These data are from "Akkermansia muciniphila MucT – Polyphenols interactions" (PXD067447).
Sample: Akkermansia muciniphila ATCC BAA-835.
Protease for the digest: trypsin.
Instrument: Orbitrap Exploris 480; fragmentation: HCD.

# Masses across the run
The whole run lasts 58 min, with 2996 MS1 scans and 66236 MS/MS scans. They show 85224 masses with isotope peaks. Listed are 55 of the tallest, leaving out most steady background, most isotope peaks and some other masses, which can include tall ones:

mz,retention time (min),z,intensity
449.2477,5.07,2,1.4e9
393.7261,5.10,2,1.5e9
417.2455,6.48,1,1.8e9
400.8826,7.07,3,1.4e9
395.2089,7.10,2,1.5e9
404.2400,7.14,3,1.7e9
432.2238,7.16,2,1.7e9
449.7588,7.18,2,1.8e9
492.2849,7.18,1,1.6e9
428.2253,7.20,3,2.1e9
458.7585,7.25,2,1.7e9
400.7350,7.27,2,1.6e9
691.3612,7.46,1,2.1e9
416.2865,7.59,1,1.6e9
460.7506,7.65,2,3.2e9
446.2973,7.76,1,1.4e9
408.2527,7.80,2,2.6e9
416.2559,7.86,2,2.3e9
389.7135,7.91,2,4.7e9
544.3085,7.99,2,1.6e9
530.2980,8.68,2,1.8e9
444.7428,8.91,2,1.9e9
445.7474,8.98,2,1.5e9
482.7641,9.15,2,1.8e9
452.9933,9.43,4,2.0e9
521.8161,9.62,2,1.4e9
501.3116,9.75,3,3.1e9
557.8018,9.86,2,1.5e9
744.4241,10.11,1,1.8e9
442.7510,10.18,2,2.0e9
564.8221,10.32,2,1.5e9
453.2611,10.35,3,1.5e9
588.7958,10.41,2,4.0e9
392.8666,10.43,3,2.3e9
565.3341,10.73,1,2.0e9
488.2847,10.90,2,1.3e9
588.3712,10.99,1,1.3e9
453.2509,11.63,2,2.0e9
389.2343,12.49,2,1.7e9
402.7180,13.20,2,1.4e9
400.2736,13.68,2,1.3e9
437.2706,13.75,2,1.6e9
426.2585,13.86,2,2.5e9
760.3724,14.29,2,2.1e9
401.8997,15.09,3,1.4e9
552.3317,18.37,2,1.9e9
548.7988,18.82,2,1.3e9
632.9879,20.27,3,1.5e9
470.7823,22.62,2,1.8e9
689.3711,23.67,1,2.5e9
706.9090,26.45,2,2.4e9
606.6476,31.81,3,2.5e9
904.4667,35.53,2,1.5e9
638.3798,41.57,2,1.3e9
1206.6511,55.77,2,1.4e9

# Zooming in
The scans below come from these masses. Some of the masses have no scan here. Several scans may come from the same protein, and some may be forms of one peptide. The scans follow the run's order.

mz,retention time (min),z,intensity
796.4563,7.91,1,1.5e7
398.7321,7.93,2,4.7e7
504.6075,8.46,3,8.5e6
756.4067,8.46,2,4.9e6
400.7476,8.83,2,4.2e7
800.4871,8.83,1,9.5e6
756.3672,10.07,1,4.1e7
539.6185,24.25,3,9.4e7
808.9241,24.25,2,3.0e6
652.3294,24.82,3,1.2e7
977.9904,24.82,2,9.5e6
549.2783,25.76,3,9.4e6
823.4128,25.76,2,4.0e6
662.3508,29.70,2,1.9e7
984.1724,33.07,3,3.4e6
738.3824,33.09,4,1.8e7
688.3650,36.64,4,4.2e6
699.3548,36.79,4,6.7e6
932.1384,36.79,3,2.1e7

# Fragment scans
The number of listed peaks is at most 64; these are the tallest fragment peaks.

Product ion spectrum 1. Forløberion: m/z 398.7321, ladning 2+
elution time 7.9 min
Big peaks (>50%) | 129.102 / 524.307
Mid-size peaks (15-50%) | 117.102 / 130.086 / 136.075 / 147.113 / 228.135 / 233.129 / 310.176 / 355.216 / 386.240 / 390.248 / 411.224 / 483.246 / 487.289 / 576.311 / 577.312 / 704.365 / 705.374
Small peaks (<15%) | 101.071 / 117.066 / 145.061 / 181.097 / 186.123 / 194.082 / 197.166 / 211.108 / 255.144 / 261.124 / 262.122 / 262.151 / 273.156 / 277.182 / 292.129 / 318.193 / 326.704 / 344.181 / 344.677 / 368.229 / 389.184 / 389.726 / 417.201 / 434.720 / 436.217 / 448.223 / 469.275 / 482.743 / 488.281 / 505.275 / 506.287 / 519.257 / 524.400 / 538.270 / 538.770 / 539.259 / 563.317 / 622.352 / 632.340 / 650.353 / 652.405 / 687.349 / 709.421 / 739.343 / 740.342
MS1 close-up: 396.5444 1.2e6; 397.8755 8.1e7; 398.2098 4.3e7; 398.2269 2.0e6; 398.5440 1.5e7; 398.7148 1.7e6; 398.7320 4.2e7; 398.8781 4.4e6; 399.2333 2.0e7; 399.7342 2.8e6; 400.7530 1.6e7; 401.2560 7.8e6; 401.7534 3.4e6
Assigned peaks: 129.102 -> y1-H2O, 524.307 -> y4, 147.113 -> y1, 136.075 -> Y immonium, 355.216 -> y6++, 130.086 -> y1-NH3, 411.224 -> y3, 310.176 -> y2, 487.289 -> b5, 386.240 -> b4, 709.421 -> y6, 326.704 -> y5++, 186.123 -> int. GK, 652.405 -> y5, 368.229 -> b4-H2O, 318.193 -> y5-NH3++, 389.726 -> prec-H2O++, 117.066 -> a2, 650.353 -> b6, 273.156 -> b3, 145.061 -> b2, 255.144 -> b3-H2O, 469.275 -> b5-H2O, 632.340 -> b6-H2O, 622.352 -> a6
Candidate: SGKLTYK
Confidence: 0.99
Could also be: n/a
Likely interfering peptide: VQPYQADSRK [z=3] - 228.135 -> b2, 390.248 -> y3, 505.275 -> y4, 576.311 -> y5, 687.349 -> b6, 704.365 -> y6

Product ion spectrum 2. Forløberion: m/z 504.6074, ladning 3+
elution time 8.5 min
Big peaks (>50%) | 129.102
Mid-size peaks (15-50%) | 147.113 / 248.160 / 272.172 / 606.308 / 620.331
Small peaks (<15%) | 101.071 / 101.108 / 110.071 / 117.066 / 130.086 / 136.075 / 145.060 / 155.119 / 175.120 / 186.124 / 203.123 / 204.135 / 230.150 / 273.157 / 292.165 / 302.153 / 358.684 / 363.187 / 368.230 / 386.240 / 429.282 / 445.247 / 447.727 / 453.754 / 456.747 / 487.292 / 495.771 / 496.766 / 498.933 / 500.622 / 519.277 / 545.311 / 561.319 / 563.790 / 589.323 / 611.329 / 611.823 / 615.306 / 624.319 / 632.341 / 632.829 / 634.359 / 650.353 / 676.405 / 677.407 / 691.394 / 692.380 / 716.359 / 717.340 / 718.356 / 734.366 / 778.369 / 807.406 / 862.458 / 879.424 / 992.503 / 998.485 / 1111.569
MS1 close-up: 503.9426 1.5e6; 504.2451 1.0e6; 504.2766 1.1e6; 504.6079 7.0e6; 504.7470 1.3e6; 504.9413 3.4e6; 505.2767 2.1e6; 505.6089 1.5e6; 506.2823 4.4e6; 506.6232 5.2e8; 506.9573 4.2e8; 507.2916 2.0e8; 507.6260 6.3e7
Against scan 1, this peptide measures about 715.35 Da heavier. Recurring here: that scan's b2, b3, b4, b5, b6 and y1.
Assigned peaks: 129.102 -> y1-H2O, 248.160 -> y2, 606.308 -> y6, 147.113 -> y1, 620.331 -> y11++, 386.240 -> b4, 632.829 -> b12++, 734.366 -> y7, 717.340 -> y7-NH3, 650.353 -> b6, 186.124 -> int. GK, 130.086 -> y1-NH3, 487.292 -> b5, 563.790 -> y10++, 230.150 -> y2-H2O, 519.277 -> y5, 368.230 -> b4-H2O, 136.075 -> Y immonium, 498.933 -> prec-NH3+++, 453.754 -> b8++, 363.187 -> y3, 101.071 -> Q immonium, 716.359 -> y7-H2O, 862.458 -> y8, 145.060 -> b2, 101.108 -> K immonium, 632.341 -> b6-H2O, 273.157 -> b3, 611.823 -> y11-NH3++, 624.319 -> b12-NH3++, 611.329 -> y11-H2O++, 292.165 -> int. YK, 117.066 -> a2, 358.684 -> y7-H2O++
Candidate: SGKLTYKQSGVDTK
Confidence: 0.99
Could also be: n/a

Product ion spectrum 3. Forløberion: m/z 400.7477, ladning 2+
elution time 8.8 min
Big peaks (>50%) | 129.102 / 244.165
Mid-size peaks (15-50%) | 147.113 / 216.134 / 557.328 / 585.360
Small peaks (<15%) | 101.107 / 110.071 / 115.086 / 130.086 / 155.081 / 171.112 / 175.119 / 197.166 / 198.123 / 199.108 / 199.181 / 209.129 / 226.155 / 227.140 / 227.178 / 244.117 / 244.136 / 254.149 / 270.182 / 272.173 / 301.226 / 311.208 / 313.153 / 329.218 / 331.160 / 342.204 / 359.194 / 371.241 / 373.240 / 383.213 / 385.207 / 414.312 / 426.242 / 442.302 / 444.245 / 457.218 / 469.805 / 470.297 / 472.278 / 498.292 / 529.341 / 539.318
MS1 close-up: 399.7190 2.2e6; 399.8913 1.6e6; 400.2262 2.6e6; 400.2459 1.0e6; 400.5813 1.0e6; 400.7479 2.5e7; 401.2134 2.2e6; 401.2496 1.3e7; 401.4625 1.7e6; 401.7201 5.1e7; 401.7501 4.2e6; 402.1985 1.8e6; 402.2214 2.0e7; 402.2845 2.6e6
Assigned peaks: 244.165 -> y2, 129.102 -> y1-H2O, 557.328 -> b5, 216.134 -> b2, 585.360 -> y5, 147.113 -> y1, 226.155 -> y2-H2O, 329.218 -> b3, 311.208 -> b3-H2O, 470.297 -> int. KLID, 342.204 -> int. LID, 472.278 -> y4, 198.123 -> b2-H2O, 130.086 -> y1-NH3, 442.302 -> b4, 359.194 -> y3, 101.107 -> K immonium, 539.318 -> b5-H2O, 199.108 -> b2-NH3, 227.140 -> y2-NH3, 301.226 -> a3
Candidate: SKLIDPK
Confidence: 0.99
Could also be: n/a

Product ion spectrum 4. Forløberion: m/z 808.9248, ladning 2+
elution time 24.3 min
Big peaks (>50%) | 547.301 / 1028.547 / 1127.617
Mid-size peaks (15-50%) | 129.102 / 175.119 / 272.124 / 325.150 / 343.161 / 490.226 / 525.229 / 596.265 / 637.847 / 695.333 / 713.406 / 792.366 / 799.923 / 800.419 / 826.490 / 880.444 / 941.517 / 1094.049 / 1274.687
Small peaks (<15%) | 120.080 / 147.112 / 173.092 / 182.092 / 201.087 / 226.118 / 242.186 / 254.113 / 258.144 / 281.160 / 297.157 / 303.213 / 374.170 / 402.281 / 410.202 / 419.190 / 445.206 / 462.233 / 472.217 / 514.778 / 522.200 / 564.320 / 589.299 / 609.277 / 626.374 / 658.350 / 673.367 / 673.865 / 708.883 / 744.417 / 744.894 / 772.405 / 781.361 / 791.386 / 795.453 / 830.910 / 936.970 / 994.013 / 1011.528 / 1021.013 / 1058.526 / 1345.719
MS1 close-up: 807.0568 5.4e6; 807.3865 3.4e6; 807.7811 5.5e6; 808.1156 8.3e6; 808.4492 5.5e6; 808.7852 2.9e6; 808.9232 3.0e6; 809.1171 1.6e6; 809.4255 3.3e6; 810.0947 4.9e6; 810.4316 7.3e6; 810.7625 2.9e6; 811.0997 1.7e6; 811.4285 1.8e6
Assigned peaks: 1028.547 -> y9, 1127.617 -> y10, 1274.687 -> y11, 713.406 -> y6, 272.124 -> b3, 343.161 -> b4, 941.517 -> y8, 800.419 -> prec-H2O++ isotope, 175.119 -> y1, 826.490 -> y7, 799.923 -> prec-H2O++, 490.226 -> b5, 325.150 -> b4-H2O, 637.847 -> y11++, 201.087 -> b2, 708.883 -> y13++, 462.233 -> a5, 673.865 -> y12++ isotope, 254.113 -> b3-H2O, 1345.719 -> y12, 673.367 -> y12++, 589.299 -> b6, 626.374 -> y5, 472.217 -> b5-H2O, 120.080 -> F immonium, 173.092 -> a2, 1011.528 -> y9-NH3, 303.213 -> y2, 514.778 -> y9++, 402.281 -> y3
Candidate: EAAAFVSDISSHVKR
Confidence: 0.99
Could also be: n/a

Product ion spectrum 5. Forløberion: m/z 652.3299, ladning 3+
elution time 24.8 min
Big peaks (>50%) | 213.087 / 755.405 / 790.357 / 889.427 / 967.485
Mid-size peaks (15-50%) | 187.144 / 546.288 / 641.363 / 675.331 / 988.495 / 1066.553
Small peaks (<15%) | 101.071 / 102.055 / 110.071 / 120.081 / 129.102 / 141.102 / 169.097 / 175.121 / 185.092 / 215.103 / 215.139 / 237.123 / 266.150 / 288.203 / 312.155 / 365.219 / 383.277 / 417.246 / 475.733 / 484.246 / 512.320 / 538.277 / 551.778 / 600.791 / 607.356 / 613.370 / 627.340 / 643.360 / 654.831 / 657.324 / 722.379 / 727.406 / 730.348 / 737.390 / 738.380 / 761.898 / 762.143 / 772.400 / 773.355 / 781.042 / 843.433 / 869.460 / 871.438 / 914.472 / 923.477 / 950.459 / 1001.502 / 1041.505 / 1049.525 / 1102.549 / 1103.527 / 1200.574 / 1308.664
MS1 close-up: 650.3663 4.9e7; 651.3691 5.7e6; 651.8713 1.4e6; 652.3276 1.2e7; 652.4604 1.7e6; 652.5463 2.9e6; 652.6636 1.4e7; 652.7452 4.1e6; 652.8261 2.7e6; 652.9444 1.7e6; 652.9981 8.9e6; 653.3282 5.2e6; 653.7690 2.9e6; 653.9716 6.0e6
Assigned peaks: 790.357 -> y6, 755.405 -> b6, 889.427 -> y7, 967.485 -> b8, 213.087 -> int. PD, 675.331 -> y5, 988.495 -> y8, 641.363 -> b5, 1066.553 -> b9, 546.288 -> y4, 738.380 -> b6-NH3, 512.320 -> b4, 1103.527 -> y9, 288.203 -> y2, 600.791 -> y10++, 383.277 -> b3, 475.733 -> b8-NH3++, 175.121 -> y1, 312.155 -> int. PDV, 950.459 -> b8-NH3, 484.246 -> b8++, 417.246 -> y3, 727.406 -> a6, 1200.574 -> y10, 185.092 -> int. PD-CO, 657.324 -> y5-H2O, 737.390 -> b6-H2O, 613.370 -> a5, 1049.525 -> b9-NH3, 215.103 -> int. DV, 102.055 -> E immonium
Candidate: RILEENPDVVDEEELR
Confidence: 0.99
Could also be: n/a
Likely interfering peptide: TTTSALCAHLMR [z=2] - 627.340 -> y5, 730.348 -> y6, 843.433 -> y7, 914.472 -> y8, 1001.502 -> y9, 1102.549 -> y10

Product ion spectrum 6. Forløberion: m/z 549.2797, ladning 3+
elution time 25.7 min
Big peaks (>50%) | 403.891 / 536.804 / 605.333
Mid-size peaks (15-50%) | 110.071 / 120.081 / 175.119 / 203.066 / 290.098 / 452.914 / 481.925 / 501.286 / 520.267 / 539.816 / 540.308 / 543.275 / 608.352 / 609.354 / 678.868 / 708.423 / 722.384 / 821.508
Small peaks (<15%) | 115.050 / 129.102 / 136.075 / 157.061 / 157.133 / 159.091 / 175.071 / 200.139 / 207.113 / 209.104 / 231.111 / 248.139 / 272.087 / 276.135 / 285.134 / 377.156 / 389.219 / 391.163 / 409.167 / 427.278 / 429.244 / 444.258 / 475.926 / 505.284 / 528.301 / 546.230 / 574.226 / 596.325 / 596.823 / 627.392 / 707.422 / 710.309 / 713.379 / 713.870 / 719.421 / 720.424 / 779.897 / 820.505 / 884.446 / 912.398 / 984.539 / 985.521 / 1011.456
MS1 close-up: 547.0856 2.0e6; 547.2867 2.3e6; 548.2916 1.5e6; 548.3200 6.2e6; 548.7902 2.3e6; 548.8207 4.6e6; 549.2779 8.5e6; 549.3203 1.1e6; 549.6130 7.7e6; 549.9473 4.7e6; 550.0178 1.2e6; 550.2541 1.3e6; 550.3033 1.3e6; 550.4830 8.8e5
Assigned peaks: 536.804 -> y9++, 605.333 -> y10++, 722.384 -> y12++, 110.071 -> H immonium, 481.925 -> y12+++, 678.868 -> y11++, 501.286 -> y8++, 175.119 -> y1, 203.066 -> b2, 520.267 -> y13+++, 543.275 -> prec-H2O+++, 290.098 -> b3, 120.081 -> F immonium, 452.914 -> y11+++, 596.823 -> y10-NH3++, 175.071 -> a2, 779.897 -> y13++, 272.087 -> b3-H2O, 627.392 -> y5-NH3, 546.230 -> a5, 713.870 -> y12-NH3++, 596.325 -> y10-H2O++, 574.226 -> b5, 209.104 -> int. HA, 159.091 -> W immonium, 713.379 -> y12-H2O++, 984.539 -> y8-NH3, 285.134 -> int. FH, 427.278 -> y3-NH3
Candidate: SDSFHANGWSLIRR
Confidence: 0.99
Could also be: n/a
Likely interfering peptide: QFLVSAFKR [z=2] - 276.135 -> b2, 389.219 -> b3, 608.352 -> y5, 707.422 -> y6, 820.505 -> y7

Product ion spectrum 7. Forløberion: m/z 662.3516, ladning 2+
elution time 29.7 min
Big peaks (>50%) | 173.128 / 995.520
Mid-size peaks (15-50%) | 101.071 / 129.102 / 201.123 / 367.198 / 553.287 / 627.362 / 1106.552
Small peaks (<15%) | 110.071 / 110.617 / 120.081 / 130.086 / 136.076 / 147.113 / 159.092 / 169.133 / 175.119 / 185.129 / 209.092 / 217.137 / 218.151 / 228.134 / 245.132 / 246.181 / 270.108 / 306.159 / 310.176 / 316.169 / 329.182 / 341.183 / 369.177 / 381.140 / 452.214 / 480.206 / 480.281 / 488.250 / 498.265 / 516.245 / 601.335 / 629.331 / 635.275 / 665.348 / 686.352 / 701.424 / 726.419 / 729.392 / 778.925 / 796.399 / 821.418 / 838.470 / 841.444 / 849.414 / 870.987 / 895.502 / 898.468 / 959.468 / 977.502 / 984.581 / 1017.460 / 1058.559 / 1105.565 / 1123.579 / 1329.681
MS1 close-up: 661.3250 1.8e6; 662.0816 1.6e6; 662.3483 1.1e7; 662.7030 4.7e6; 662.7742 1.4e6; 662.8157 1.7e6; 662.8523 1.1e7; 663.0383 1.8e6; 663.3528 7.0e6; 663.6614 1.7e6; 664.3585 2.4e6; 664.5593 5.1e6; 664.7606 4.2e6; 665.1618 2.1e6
Assigned peaks: 995.520 -> y9, 173.128 -> a2, 553.287 -> y10-H2O++, 101.071 -> Q immonium, 201.123 -> b2, 129.102 -> y1-H2O, 1106.552 -> y10-NH3, 367.198 -> y3, 898.468 -> y8, 480.281 -> y4, 329.182 -> b3, 726.419 -> y6, 516.245 -> int. PGDVF, 147.113 -> y1, 498.265 -> y9++, 629.331 -> int. PGDVFI, 120.081 -> F immonium, 1123.579 -> y10, 136.076 -> Y immonium, 1105.565 -> y10-H2O, 130.086 -> y1-NH3, 270.108 -> int. PGD, 369.177 -> int. PGDV, 228.134 -> int. VQ, 977.502 -> y9-H2O, 841.444 -> y7, 310.176 -> y2
Candidate: TVQPGDVFIGYK
Confidence: 0.99
Could also be: n/a

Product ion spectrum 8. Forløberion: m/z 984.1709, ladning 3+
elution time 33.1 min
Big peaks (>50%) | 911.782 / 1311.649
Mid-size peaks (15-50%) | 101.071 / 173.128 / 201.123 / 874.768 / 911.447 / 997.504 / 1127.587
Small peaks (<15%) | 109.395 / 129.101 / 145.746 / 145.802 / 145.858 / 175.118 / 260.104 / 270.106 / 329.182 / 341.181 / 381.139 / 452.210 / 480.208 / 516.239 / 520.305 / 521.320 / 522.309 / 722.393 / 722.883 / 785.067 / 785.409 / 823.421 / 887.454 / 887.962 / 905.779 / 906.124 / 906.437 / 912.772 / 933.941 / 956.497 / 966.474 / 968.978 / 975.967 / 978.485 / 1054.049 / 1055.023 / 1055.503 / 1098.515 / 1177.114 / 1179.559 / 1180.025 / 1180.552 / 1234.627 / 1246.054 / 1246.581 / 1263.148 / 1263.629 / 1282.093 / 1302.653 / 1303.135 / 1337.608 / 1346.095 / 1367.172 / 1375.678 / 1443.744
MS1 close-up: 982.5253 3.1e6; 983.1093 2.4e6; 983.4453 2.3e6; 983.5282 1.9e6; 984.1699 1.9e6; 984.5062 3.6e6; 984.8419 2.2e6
Relative to scan 7, this peptide measures about 1626.80 Da heavier. The peaks in common include that scan's b2 and b3. Shifted by that mass, divided by the ion's charge: scan 7's y9++ to 1311.649 (y23++ here).
Assigned peaks: 1311.649 -> y23++, 173.128 -> a2, 101.071 -> Q immonium, 201.123 -> b2, 1127.587 -> y19++, 997.504 -> y17++, 329.182 -> b3, 1177.114 -> y20++, 1054.049 -> y18++, 1303.135 -> y23-NH3++, 1263.148 -> y22++, 722.393 -> y12++, 1367.172 -> y24-NH3++, 175.118 -> y1, 1375.678 -> y24++, 1234.627 -> y21++, 968.978 -> y16++, 978.485 -> prec-NH3+++, 887.962 -> y15++ isotope, 1302.653 -> y23-H2O++, 1443.744 -> y12, 823.421 -> y14++, 887.454 -> y15++, 966.474 -> b18-H2O++, 270.106 -> int. PGD
Candidate: TVQPGDVFIGYKSDSFHANGWSLIRR
Confidence: 0.99
Could also be: n/a

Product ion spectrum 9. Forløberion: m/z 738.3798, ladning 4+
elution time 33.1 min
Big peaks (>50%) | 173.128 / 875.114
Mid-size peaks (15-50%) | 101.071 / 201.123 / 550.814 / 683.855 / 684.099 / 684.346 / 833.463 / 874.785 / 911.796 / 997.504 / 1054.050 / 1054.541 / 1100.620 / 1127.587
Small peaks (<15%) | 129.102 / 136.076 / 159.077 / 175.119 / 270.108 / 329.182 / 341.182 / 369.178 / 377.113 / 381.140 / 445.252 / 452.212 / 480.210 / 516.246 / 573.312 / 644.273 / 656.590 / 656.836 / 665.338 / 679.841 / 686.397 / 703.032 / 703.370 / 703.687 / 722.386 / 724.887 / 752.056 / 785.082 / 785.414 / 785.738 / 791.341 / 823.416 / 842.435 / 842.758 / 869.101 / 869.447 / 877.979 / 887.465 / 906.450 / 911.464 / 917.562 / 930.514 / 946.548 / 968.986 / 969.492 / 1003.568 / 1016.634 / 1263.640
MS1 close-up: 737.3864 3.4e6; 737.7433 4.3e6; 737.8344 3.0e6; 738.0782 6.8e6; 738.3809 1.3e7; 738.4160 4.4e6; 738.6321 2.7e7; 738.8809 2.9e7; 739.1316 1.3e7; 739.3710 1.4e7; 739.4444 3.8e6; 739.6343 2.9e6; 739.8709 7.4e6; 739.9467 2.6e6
Same neutral mass as scan 8, in a different charge state and at about the same time. Recurring here: that scan's y1, y12++, y14++, y15++, y16++, y17++, y18++ and y19++.
Assigned peaks: 875.114 -> y23+++ isotope, 173.128 -> a2, 874.785 -> y23+++, 997.504 -> y17++, 101.071 -> Q immonium, 201.123 -> b2, 1127.587 -> y19++, 1054.050 -> y18++, 823.416 -> y14++, 785.414 -> y20+++ isotope, 329.182 -> b3, 722.386 -> y12++, 752.056 -> y19+++, 270.108 -> int. PGD, 665.338 -> y17+++, 516.246 -> int. PGDVF, 703.370 -> y18+++ isotope, 887.465 -> y15++, 175.119 -> y1, 369.178 -> int. PGDV, 785.082 -> y20+++, 842.435 -> y22+++, 969.492 -> y16++ isotope, 703.032 -> y18+++, 968.986 -> y16++, 136.076 -> Y immonium
Candidate: TVQPGDVFIGYKSDSFHANGWSLIRR
Confidence: 0.90
Could also be: n/a
Likely interfering peptide: ASCDPGLFLQAAQR [z=2] - 159.077 -> b2, 377.113 -> b4, 445.252 -> y4, 573.312 -> y5, 644.273 -> b7, 686.397 -> y6, 791.341 -> b8, 833.463 -> y7, 946.548 -> y8, 1003.568 -> y9, 1100.620 -> y10

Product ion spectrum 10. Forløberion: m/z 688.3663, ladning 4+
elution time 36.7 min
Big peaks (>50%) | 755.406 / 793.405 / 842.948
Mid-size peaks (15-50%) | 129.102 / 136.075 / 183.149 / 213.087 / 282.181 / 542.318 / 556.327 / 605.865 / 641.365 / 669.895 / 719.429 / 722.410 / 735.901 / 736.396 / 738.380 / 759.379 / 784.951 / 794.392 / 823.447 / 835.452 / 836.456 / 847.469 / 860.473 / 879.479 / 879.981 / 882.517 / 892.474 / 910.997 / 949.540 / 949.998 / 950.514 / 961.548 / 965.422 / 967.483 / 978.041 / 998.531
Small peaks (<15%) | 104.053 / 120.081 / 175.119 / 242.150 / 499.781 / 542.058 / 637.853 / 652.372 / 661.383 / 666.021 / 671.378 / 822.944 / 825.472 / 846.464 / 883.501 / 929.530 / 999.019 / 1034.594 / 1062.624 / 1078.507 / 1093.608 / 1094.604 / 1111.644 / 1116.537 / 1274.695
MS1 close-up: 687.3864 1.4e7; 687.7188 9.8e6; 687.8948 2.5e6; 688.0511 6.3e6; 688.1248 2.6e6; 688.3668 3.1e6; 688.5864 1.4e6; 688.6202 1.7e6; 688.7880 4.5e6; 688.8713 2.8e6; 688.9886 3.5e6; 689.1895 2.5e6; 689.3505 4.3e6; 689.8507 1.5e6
Relative to scan 5, the neutral mass is about 795.47 Da heavier. Shared peaks include scan 5's b5, b6, b8 and y1. Shifted by that mass, divided by the ion's charge: that scan's y10++ to 998.531 (y17++ here).
Assigned peaks: 793.405 -> y13++, 842.948 -> y14++, 755.406 -> b6, 892.474 -> y15++, 967.483 -> b8, 949.998 -> y16++, 736.396 -> y12++ isotope, 735.901 -> y12++, 738.380 -> b6-NH3, 641.365 -> b5, 998.531 -> y17++, 666.021 -> y17+++, 175.119 -> y1, 671.378 -> y11++
Candidate: RILEENPDVVDEEELRSLLQPTR
Confidence: 0.90
Could also be: n/a

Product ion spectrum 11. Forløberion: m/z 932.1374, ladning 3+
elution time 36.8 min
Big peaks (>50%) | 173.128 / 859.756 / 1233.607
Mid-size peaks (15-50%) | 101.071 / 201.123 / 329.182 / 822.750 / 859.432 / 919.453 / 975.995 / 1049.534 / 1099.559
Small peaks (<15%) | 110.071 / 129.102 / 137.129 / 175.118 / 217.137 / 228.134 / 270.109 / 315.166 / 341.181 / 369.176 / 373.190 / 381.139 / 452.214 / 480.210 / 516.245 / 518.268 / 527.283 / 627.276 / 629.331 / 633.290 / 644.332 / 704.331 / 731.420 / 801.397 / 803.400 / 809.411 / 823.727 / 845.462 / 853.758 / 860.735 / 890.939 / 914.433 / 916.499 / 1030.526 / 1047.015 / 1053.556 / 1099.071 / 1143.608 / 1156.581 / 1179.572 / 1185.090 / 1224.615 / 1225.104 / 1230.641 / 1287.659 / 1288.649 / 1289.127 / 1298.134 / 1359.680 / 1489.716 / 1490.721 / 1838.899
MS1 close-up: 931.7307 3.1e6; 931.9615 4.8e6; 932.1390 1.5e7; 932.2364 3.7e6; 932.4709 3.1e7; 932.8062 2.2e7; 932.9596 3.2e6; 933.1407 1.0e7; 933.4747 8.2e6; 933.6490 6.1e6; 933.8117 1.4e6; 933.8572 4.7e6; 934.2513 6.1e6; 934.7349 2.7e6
Relative to scan 9, the neutral mass is about 156.10 Da lighter. Recurring here: scan 9's b2, b3 and y1. Shifted by that mass, divided by the ion's charge: that scan's y12++ to 644.332 (y11++ here), y15++ to 809.411 (y14++ here), y16++ to 890.939 (y15++ here), y17++ to 919.453 (y16++ here), y18++ to 975.995 (y17++ here).
Assigned peaks: 1233.607 -> y22++, 173.128 -> a2, 101.071 -> Q immonium, 201.123 -> b2, 822.750 -> y22+++, 919.453 -> y16++, 1049.534 -> y18++, 329.182 -> b3, 975.995 -> y17++, 916.499 -> y8, 1289.127 -> y23-NH3++, 845.462 -> y7, 1099.071 -> y19++, 516.245 -> int. PGDVF, 1490.721 -> b14-NH3, 1225.104 -> y22-NH3++, 1185.090 -> y21++, 1053.556 -> y9, 369.176 -> int. PGDV, 1489.716 -> y13, 1288.649 -> b12-NH3, 270.109 -> int. PGD, 1287.659 -> y11, 175.118 -> y1, 527.283 -> y9++, 644.332 -> y11++, 629.331 -> int. PGDVFI, 809.411 -> y14++, 731.420 -> y6, 1156.581 -> y20++, 890.939 -> y15++, 110.071 -> H immonium, 1224.615 -> y22-H2O++, 228.134 -> int. VQ
Candidate: TVQPGDVFIGYKSDSFHANGWSLIR
Confidence: 0.99
Could also be: n/a
Likely interfering peptide: MIQMESLVQVADNTGAR [z=2] - 373.190 -> b3, 518.268 -> y5, 704.331 -> y7, 803.400 -> y8, 1030.526 -> y10, 1143.608 -> y11, 1230.641 -> y12, 1359.680 -> y13

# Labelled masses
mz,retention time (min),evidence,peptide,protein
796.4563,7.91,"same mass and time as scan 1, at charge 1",SGKLTYK,Phosphoribosylformylglycinamidine cyclo-ligase (B2UNI3)
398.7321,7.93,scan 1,SGKLTYK,Phosphoribosylformylglycinamidine cyclo-ligase (B2UNI3)
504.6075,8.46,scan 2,SGKLTYKQSGVDTK,Phosphoribosylformylglycinamidine cyclo-ligase (B2UNI3)
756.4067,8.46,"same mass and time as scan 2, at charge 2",SGKLTYKQSGVDTK,Phosphoribosylformylglycinamidine cyclo-ligase (B2UNI3)
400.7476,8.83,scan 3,SKLIDPK,Phosphoribosylformylglycinamidine cyclo-ligase (B2UNI3)
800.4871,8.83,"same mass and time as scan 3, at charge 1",SKLIDPK,Phosphoribosylformylglycinamidine cyclo-ligase (B2UNI3)
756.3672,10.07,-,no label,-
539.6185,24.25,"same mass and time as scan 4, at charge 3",EAAAFVSDISSHVKR,Phosphoribosylformylglycinamidine cyclo-ligase (B2UNI3)
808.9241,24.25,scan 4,EAAAFVSDISSHVKR,Phosphoribosylformylglycinamidine cyclo-ligase (B2UNI3)
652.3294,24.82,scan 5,RILEENPDVVDEEELR,Phosphoribosylformylglycinamidine cyclo-ligase (B2UNI3)
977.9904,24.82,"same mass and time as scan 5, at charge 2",RILEENPDVVDEEELR,Phosphoribosylformylglycinamidine cyclo-ligase (B2UNI3)
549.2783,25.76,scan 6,SDSFHANGWSLIRR,Phosphoribosylformylglycinamidine cyclo-ligase (B2UNI3)
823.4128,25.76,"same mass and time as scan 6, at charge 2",SDSFHANGWSLIRR,Phosphoribosylformylglycinamidine cyclo-ligase (B2UNI3)
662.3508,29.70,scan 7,TVQPGDVFIGYK,Phosphoribosylformylglycinamidine cyclo-ligase (B2UNI3)
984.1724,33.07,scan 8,TVQPGDVFIGYKSDSFHANGWSLIRR,Phosphoribosylformylglycinamidine cyclo-ligase (B2UNI3)
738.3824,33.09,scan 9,TVQPGDVFIGYKSDSFHANGWSLIRR,Phosphoribosylformylglycinamidine cyclo-ligase (B2UNI3)
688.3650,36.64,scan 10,RILEENPDVVDEEELRSLLQPTR,Phosphoribosylformylglycinamidine cyclo-ligase (B2UNI3)
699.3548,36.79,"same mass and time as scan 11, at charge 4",TVQPGDVFIGYKSDSFHANGWSLIR,Phosphoribosylformylglycinamidine cyclo-ligase (B2UNI3)
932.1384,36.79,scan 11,TVQPGDVFIGYKSDSFHANGWSLIR,Phosphoribosylformylglycinamidine cyclo-ligase (B2UNI3)

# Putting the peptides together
- Scans 1, 2, 3, 4, 5, 6, 7, 8, 9, 10 and 11: 10 peptides of Phosphoribosylformylglycinamidine cyclo-ligase (Amuc_0457, B2UNI3). These scans cover residues 2-30 and 167-221 of its 333 residues.